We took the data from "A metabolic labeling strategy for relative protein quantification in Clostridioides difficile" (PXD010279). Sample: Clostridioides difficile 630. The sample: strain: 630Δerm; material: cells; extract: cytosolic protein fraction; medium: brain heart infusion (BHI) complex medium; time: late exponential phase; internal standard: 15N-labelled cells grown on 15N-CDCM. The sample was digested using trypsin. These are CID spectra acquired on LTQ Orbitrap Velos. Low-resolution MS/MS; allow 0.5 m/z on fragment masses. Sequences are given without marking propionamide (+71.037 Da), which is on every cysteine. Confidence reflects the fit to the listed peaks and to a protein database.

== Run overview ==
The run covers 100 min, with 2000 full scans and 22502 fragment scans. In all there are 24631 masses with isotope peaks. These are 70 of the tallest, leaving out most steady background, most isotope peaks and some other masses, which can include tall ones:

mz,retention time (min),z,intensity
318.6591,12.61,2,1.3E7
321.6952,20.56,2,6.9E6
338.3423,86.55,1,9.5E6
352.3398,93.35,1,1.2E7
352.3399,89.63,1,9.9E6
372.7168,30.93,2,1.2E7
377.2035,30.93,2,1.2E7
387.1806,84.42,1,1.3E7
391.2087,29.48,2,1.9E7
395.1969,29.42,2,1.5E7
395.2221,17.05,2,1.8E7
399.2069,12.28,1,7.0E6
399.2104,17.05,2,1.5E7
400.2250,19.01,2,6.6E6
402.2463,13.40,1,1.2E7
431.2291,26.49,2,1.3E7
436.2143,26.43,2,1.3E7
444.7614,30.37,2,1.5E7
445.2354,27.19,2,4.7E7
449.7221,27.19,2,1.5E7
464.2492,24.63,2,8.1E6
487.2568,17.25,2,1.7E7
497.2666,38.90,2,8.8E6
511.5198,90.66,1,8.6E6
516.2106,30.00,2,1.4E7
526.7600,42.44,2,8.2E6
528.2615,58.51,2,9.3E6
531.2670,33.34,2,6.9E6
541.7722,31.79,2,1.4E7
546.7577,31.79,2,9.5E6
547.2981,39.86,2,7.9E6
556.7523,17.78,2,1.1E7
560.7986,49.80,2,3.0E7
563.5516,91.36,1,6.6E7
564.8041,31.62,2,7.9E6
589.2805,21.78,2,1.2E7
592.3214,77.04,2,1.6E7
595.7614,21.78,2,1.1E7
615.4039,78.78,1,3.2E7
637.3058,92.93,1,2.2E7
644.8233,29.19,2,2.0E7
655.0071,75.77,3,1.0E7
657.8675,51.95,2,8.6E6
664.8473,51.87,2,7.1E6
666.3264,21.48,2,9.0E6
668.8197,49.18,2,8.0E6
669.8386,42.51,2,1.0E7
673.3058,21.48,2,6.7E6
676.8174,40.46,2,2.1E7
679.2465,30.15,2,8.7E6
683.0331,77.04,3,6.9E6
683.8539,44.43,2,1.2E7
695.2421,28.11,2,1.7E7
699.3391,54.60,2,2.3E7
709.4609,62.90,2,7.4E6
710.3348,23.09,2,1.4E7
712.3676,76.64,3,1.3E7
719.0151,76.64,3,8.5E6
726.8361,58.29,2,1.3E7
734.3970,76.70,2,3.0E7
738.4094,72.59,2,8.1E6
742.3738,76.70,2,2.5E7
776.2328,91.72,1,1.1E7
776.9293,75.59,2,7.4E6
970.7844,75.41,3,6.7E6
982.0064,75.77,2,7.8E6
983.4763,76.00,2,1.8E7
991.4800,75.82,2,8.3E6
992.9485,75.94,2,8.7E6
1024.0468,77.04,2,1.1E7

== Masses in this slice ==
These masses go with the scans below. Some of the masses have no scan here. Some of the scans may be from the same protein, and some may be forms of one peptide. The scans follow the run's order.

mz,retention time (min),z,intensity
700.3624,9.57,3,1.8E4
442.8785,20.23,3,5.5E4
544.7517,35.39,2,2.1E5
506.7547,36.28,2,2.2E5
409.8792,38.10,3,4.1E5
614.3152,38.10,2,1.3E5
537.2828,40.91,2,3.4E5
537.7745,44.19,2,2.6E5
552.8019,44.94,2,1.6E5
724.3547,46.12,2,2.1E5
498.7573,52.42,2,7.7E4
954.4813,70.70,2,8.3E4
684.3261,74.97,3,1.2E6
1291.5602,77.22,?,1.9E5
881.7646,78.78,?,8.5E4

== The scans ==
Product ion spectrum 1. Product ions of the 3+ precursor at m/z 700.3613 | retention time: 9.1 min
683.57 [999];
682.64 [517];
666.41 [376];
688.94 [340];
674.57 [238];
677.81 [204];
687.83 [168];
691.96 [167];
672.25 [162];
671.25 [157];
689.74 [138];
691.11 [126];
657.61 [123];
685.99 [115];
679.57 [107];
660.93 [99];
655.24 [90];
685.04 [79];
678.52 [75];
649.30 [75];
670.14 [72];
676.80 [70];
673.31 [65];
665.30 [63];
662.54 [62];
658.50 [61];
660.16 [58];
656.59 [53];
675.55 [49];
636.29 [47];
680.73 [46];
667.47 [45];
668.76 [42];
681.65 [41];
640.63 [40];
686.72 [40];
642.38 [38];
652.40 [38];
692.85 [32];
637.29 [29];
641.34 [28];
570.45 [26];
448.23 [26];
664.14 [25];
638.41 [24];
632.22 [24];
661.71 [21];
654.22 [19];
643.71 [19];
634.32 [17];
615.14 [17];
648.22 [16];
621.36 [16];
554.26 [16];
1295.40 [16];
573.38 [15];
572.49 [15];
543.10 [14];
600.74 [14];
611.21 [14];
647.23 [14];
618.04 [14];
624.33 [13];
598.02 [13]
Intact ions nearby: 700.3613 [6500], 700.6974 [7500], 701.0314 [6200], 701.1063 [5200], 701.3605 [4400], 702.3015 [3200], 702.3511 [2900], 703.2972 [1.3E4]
Annotation: no assignments
Peptide: unknown

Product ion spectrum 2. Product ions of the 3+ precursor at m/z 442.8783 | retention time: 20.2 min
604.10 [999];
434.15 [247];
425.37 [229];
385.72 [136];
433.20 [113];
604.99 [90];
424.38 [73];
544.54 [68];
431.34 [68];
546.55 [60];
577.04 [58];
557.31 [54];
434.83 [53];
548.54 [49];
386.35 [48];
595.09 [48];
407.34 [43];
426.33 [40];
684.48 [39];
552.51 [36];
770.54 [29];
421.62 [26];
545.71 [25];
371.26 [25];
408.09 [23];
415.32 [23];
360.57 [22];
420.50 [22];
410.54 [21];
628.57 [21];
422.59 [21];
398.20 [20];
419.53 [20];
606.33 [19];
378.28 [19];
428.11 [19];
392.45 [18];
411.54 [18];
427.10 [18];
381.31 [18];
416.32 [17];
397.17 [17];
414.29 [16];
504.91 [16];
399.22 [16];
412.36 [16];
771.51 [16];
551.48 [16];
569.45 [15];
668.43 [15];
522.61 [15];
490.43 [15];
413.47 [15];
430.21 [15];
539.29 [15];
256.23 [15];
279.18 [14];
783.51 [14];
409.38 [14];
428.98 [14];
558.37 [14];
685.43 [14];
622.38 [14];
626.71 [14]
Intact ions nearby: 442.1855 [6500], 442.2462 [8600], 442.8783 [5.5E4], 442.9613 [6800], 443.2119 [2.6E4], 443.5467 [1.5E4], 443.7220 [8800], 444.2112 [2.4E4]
Annotation:
385.72 y6^2+
544.54 y4
545.71 y4 isotope
548.54 y9^2+
557.31 b5
558.37 b5 isotope
770.54 y6
771.51 y6 isotope
Peptide: CGSTHPEQLQR (90%)
Protein: Phosphoglucosamine mutase (glmM, Q18CL0)

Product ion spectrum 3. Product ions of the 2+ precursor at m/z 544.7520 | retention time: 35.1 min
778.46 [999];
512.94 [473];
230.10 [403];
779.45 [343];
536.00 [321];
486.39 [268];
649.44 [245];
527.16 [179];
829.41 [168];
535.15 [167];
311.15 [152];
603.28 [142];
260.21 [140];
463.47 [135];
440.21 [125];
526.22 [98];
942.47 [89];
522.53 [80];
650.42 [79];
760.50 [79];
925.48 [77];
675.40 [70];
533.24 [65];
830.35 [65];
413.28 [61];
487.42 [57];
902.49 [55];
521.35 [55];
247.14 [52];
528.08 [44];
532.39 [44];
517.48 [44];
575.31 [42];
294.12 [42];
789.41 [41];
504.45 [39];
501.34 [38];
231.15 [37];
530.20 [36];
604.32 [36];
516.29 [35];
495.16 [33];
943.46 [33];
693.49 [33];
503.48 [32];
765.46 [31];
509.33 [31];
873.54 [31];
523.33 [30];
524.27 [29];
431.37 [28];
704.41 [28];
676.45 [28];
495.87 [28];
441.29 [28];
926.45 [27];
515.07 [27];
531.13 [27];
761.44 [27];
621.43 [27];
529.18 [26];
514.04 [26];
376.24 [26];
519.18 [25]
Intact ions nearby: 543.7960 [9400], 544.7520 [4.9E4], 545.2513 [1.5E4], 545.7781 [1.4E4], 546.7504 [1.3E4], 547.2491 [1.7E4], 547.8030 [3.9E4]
Annotation:
260.21 y2
311.15 b2
440.21 b3
441.29 b3 isotope
463.47 y7^2+
486.39 y4
487.42 y4 isotope
536.00 p-H2O^2+
575.31 a4
603.28 b4
604.32 b4 isotope
649.44 y5
650.42 y5 isotope
760.50 y6-H2O
778.46 y6
779.45 y6 isotope
829.41 b6
830.35 b6 isotope
925.48 y7
926.45 y7 isotope
942.47 b7
943.46 b7 isotope
Peptide: YM[Oxidation]EYPEIK (99%)
Protein: Phosphoglucosamine mutase (glmM, Q18CL0)

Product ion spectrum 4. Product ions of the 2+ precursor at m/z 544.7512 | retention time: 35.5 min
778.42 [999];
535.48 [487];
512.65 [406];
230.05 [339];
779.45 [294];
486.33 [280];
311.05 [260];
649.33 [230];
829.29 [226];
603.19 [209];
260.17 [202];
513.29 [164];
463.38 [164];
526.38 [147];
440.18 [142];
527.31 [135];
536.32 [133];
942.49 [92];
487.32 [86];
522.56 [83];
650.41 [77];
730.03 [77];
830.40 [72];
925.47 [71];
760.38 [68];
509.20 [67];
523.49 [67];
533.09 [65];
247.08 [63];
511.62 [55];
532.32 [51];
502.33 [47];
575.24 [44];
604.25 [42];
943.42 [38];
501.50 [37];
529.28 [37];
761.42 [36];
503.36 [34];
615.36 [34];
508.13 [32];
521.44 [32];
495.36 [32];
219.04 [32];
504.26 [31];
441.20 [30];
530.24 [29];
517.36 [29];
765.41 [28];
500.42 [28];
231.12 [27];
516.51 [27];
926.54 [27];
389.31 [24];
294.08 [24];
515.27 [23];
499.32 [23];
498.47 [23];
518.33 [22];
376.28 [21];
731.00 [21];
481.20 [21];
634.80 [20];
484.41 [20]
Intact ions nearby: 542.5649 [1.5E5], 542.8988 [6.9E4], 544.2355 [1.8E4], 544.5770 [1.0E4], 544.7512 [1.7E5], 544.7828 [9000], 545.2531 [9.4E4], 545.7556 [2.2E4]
Same precursor as scan 3 and at about the same time. Recurring here: that scan's b6, b7, y2, y4, y5, y6, y7 and y7^2+.
Annotation:
260.17 y2
311.05 b2
389.31 y3
440.18 b3
441.20 b3 isotope
463.38 y7^2+
486.33 y4
487.32 y4 isotope
535.48 p-H2O^2+
575.24 a4
603.19 b4
604.25 b4 isotope
649.33 y5
650.41 y5 isotope
760.38 y6-H2O
778.42 y6
779.45 y6 isotope
829.29 b6
830.40 b6 isotope
925.47 y7
926.54 y7 isotope
942.49 b7
943.42 b7 isotope
Peptide: YM[Oxidation]EYPEIK (99%)
Protein: Phosphoglucosamine mutase (glmM, Q18CL0)

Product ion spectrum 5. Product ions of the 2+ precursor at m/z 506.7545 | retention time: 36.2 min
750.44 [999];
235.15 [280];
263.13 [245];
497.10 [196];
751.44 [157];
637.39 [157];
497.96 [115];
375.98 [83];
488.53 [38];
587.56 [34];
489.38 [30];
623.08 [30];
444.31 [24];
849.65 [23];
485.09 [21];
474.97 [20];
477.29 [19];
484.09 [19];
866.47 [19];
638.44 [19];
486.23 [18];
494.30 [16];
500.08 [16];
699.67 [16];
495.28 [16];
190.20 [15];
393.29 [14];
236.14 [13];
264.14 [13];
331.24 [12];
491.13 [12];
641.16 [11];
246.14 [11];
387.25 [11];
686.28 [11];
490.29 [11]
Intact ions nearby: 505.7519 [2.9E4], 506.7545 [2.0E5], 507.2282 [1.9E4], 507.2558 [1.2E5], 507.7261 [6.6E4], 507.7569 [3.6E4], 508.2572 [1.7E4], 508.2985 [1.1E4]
Annotation:
235.15 a2
263.13 b2
375.98 y6^2+
637.39 y5
638.44 y5 isotope
750.44 y6
751.44 y6 isotope
849.65 y7
Peptide: YVLEDM[Oxidation]VK (99%)
Protein: Phosphoglucosamine mutase (glmM, Q18CL0)

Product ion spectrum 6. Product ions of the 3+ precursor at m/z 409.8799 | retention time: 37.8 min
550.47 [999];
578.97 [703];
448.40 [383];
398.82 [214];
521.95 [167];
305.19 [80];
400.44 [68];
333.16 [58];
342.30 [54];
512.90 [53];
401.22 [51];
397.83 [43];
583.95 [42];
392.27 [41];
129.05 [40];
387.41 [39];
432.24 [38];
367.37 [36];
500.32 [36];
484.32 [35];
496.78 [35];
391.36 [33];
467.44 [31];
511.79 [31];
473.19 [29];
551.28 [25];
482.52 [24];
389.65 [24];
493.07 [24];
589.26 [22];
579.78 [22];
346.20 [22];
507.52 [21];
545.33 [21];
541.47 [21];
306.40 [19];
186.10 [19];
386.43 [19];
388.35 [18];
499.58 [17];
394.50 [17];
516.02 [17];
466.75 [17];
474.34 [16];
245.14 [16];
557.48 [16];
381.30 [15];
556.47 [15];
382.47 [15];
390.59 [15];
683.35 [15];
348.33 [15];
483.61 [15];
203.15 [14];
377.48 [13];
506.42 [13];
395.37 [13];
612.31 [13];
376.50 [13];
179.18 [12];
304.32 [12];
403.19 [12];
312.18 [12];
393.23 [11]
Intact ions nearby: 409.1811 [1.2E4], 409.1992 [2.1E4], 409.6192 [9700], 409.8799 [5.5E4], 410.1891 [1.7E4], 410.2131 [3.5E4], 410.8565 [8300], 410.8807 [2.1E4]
Annotation:
129.05 b2
305.19 a4
333.16 b4
398.82 y7^2+
432.24 b5
448.40 y8^2+
484.32 y4
521.95 y9^2+
545.33 b6
550.47 y10^2+
578.97 y11^2+
Peptide: AGGFVLAQGDHR (99%)
Protein: Phosphoglucosamine mutase (glmM, Q18CL0)

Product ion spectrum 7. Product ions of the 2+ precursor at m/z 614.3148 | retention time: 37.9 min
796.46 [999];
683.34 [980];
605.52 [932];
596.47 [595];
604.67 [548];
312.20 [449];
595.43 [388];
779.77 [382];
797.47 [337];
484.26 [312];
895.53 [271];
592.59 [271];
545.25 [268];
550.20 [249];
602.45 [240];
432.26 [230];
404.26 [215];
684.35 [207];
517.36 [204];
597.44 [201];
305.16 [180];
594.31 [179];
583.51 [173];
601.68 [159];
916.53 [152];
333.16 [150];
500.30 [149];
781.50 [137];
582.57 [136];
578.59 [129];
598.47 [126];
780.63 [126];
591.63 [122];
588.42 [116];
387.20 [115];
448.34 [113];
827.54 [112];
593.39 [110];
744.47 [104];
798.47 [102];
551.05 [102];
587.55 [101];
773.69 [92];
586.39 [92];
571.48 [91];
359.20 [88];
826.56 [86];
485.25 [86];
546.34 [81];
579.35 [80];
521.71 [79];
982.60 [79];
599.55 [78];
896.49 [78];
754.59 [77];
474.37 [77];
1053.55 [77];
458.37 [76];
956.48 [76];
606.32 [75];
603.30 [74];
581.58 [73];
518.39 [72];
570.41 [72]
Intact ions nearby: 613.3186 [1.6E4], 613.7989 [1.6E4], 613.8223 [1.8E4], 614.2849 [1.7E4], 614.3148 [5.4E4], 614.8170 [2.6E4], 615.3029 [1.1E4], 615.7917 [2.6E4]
The same neutral mass as scan 6, in a different charge state and at about the same time. Recurring here: scan 6's b4, b5, b6, y4, y8^2+ and y9^2+.
Annotation:
305.16 a4
312.20 y2
333.16 b4
404.26 a5
432.26 b5
448.34 y8^2+
484.26 y4
485.25 y4 isotope
517.36 a6
521.71 y9^2+
545.25 b6
546.34 b6 isotope
588.42 a7
594.31 y5-H2O
605.52 p-H2O^2+
683.34 y6
684.35 y6 isotope
744.47 b8
796.46 y7
797.47 y7 isotope
895.53 y8
896.49 y8 isotope
916.53 b10
1053.55 b11
Peptide: AGGFVLAQGDHR (99%)
Protein: Phosphoglucosamine mutase (glmM, Q18CL0)

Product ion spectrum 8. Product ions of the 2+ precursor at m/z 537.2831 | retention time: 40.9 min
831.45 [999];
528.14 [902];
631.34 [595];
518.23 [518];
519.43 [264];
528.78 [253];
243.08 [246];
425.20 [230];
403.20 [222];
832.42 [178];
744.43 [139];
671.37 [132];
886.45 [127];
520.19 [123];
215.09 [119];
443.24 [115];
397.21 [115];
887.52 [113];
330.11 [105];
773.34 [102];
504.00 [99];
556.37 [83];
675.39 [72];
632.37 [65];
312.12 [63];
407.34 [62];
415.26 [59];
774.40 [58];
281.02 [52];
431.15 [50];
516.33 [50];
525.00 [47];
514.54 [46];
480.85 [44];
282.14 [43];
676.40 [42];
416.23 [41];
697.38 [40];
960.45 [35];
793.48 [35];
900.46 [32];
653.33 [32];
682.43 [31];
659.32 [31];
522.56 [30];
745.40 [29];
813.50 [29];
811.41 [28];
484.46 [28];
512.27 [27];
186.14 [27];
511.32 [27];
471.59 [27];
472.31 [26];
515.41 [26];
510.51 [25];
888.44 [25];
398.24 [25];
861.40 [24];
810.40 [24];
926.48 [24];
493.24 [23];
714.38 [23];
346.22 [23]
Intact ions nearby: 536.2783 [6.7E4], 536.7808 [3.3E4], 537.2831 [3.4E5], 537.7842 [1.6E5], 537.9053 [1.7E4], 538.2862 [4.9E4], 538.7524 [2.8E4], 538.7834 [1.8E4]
Annotation:
215.09 a2 or y2-NH3
243.08 b2
312.12 b3-H2O
330.11 b3
346.22 y3
403.20 y4
415.26 a4
425.20 b4-H2O
443.24 b4
518.23 y5
528.14 p-H2O^2+
556.37 b5
631.34 y6
632.37 y6 isotope
653.33 b6-H2O
671.37 b6
744.43 y7
745.40 y7 isotope
813.50 y8-H2O
831.45 y8
832.42 y8 isotope
960.45 y9
Peptide: IESILDGNGR (99%)
Protein: Phosphoglucosamine mutase (glmM, Q18CL0)

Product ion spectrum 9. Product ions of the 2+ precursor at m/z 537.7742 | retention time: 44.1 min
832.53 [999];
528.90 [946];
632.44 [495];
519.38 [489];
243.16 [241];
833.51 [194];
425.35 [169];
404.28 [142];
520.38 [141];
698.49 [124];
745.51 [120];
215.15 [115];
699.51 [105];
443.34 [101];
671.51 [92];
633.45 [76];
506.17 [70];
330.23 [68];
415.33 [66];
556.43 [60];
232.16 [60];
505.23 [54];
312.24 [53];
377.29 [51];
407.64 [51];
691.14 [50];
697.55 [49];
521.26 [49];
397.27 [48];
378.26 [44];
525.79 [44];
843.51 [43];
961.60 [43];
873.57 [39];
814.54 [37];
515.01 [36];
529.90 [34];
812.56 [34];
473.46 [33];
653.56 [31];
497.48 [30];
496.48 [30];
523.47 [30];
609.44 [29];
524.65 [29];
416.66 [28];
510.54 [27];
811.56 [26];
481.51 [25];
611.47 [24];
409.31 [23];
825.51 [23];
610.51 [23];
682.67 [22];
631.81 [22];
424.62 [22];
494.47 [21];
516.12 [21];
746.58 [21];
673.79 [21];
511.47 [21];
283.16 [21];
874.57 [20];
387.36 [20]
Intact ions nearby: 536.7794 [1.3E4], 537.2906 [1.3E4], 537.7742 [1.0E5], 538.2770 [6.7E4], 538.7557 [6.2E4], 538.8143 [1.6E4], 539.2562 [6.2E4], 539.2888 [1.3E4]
Against scan 8, the neutral mass is about 0.98 Da heavier. Shared peaks include scan 8's b2, b4, b5 and b6.
Annotation:
215.15 a2 or y2-NH3
232.16 y2
243.16 b2
312.24 b3-H2O
404.28 y4
415.33 a4
425.35 b4-H2O
443.34 b4
519.38 y5
520.38 y5 isotope
528.90 p-H2O^2+
556.43 b5
632.44 y6
633.45 y6 isotope
671.51 b6
745.51 y7
746.58 y7 isotope
814.54 y8-H2O
825.51 b8-H2O
832.53 y8
833.51 y8 isotope
843.51 b8
961.60 y9
Peptide: IESILDGN[Deamidated]GR (98%)
Protein: Phosphoglucosamine mutase (glmM, Q18CL0)

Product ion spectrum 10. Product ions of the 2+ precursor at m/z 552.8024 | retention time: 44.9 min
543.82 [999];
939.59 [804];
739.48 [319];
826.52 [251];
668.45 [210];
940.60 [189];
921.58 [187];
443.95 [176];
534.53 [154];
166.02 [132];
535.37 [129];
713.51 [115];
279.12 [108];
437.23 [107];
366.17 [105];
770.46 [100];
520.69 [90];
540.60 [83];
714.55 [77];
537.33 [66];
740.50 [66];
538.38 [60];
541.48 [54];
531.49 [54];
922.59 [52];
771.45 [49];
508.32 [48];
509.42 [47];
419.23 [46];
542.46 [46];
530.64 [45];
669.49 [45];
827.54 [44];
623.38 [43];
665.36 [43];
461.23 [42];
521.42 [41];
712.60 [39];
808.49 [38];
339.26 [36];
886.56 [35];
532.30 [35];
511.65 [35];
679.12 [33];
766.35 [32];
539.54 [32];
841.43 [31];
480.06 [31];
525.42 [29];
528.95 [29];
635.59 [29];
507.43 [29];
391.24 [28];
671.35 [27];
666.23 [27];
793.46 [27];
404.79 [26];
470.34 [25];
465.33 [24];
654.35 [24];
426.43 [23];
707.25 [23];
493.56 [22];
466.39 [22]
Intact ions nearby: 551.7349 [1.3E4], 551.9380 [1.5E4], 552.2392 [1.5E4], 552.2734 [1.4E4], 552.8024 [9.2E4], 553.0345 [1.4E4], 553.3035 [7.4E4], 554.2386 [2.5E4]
Annotation:
166.02 y1
279.12 y2
339.26 b3
366.17 y3
419.23 y4-H2O
426.43 b4
437.23 y4
537.33 b5-H2O
543.82 p-H2O^2+
668.45 b6
669.49 b6 isotope
739.48 b7
740.50 b7 isotope
766.35 y7
808.49 b8-H2O
826.52 b8
827.54 b8 isotope
921.58 b9-H2O
939.59 b9
940.60 b9 isotope
Peptide: KPLSEIASIM[Oxidation] (50%); else KPLSELASIM[Oxidation] (50%)
These differ only by I and L, which have the same mass.
Protein: Phosphoglucosamine mutase (glmM, Q18CL0)

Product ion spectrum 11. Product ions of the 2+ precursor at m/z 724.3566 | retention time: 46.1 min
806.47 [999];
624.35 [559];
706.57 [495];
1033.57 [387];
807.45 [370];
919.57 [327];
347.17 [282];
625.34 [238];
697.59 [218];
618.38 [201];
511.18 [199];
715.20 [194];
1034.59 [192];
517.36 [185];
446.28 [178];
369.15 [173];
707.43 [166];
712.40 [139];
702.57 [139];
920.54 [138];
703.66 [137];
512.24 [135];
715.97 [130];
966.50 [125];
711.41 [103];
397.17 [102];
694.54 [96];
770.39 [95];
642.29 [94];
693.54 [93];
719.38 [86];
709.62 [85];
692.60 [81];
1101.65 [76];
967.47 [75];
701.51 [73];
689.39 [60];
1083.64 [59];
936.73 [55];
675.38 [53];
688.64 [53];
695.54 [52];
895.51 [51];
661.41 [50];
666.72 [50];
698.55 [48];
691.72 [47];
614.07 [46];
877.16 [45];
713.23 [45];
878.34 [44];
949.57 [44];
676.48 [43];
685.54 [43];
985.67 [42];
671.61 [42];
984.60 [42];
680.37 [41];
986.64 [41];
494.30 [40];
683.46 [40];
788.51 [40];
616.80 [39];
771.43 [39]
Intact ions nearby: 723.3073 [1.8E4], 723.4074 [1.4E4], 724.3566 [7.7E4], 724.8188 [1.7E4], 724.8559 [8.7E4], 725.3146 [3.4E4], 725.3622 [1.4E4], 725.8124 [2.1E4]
Annotation:
347.17 y3
397.17 b4-H2O
446.28 y4
511.18 b5-H2O
517.36 y5
618.38 y6
624.35 b6-H2O
642.29 b6
711.41 b7-H2O
712.40 b7-NH3
713.23 b7-NH3 isotope
719.38 y7
788.51 y8-H2O
806.47 y8
807.45 y8 isotope
919.57 y9
920.54 y9 isotope
984.60 b10-H2O
1033.57 y10
1034.59 y10 isotope
1083.64 b11-H2O
1101.65 b11
Peptide: EN[Deamidated]GINLSTTAVGDR (95%)
Protein: Phosphoglucosamine mutase (glmM, Q18CL0)

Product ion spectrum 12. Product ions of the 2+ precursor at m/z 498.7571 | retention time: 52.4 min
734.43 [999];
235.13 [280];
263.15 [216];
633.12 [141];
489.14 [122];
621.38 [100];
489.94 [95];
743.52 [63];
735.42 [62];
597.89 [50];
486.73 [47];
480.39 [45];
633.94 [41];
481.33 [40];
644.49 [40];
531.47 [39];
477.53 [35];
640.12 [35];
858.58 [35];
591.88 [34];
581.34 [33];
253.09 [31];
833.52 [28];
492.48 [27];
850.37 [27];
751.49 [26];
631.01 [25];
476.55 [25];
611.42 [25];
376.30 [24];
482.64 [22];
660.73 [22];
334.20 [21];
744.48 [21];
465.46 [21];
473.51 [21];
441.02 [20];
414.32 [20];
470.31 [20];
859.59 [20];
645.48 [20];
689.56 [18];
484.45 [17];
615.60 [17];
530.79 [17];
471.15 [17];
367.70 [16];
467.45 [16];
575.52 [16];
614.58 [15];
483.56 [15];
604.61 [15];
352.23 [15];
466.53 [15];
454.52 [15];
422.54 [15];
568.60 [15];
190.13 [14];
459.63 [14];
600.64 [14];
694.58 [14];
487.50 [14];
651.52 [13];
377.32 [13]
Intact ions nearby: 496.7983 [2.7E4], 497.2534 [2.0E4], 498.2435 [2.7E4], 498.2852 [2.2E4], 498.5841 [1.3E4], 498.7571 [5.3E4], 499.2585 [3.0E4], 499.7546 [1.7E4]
Against scan 5, this peptide measures about 15.99 Da lighter. Recurring here: scan 5's b2. Shifted by that mass: scan 5's y5 to 621.38, y6 to 734.43, y7 to 833.52.
Annotation:
235.13 a2
263.15 b2
376.30 b3
621.38 y5
734.43 y6
735.42 y6 isotope
751.49 b6
833.52 y7
850.37 b7
Peptide: YVLEDMVK (99%)
Protein: Phosphoglucosamine mutase (glmM, Q18CL0)

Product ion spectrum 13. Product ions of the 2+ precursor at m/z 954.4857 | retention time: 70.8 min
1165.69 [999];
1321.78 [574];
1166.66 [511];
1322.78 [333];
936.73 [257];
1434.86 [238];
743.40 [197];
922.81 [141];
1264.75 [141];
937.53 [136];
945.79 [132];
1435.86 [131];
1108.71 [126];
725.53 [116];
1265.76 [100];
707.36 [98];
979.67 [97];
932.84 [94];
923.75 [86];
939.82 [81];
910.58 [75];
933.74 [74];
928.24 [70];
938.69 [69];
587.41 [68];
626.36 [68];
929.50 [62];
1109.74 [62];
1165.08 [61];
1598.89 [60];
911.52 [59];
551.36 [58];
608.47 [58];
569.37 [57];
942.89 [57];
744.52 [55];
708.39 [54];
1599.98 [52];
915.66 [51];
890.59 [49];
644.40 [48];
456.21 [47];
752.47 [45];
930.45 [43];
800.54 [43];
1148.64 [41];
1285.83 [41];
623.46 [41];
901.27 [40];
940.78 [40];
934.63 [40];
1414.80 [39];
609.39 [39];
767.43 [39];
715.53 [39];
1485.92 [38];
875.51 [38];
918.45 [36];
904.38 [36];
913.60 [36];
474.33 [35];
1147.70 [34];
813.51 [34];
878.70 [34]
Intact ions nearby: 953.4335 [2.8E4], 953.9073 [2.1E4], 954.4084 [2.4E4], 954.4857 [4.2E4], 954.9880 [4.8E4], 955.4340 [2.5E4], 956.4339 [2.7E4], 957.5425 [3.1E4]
Annotation:
474.33 b5
569.37 b6-H2O
587.41 b6
623.46 y5
626.36 b7-H2O
644.40 b7
715.53 a8
725.53 b8-H2O
743.40 b8
744.52 b8 isotope
752.47 y6
800.54 b9
929.50 b10
930.45 b10 isotope
945.79 p-H2O^2+
979.67 y8
1108.71 y9
1109.74 y9 isotope
1147.70 y10-H2O
1148.64 y10-NH3
1165.69 y10
1166.66 y10 isotope
1264.75 y11
1265.76 y11 isotope
1285.83 b13
1321.78 y12
1322.78 y12 isotope
1414.80 b14
1434.86 y13
1435.86 y13 isotope
1485.92 b15
1598.89 b16
1599.98 b16 isotope
Peptide: STGEVLGVGENLEEALYK (99%)
Protein: Carbamoyl phosphate synthase large chain (carB1, Q181J0)

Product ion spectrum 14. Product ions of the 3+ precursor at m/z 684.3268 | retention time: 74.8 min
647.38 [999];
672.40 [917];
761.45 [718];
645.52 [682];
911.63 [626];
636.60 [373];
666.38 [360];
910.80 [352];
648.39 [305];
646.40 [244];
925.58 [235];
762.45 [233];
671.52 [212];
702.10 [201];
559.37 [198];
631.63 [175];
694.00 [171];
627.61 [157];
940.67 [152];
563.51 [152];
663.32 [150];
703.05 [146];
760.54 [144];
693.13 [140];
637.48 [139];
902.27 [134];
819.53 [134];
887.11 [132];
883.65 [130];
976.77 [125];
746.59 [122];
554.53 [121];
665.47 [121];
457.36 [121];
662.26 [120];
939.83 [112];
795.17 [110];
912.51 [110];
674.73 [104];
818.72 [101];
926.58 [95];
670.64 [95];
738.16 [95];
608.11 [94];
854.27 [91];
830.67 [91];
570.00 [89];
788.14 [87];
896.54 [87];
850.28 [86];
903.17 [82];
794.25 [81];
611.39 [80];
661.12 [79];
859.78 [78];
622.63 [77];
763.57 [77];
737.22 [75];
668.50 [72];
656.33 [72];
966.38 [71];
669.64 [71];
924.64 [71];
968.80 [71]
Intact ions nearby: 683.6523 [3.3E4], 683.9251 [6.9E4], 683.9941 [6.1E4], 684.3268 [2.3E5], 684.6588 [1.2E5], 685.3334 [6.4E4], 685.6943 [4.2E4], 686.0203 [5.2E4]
Annotation: no assignments
Peptide: no reliable match

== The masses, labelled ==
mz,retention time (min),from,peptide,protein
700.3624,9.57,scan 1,unassigned,-
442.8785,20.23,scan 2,CGSTHPEQLQR,glmM
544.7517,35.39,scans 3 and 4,YM[Oxidation]EYPEIK,glmM
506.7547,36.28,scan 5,YVLEDM[Oxidation]VK,glmM
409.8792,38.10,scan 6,AGGFVLAQGDHR,glmM
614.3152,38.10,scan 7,AGGFVLAQGDHR,glmM
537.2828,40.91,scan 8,IESILDGNGR,glmM
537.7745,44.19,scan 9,IESILDGN[Deamidated]GR,glmM
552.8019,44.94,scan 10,KPLSEIASIM[Oxidation] (I or L uncertain),glmM
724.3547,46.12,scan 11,EN[Deamidated]GINLSTTAVGDR,glmM
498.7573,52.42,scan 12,YVLEDMVK,glmM
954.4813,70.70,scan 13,STGEVLGVGENLEEALYK,carB1
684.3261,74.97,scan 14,unassigned,-
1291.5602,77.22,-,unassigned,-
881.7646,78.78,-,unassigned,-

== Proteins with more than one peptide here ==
- Scans 2, 3, 4, 5, 6, 7, 8, 9, 10, 11 and 12: 7 peptides of Phosphoglucosamine mutase (glmM, Q18CL0). These scans cover residues 29-40, 216-226, 296-317, 357-366, 386-393 and 399-408 of its 448 residues.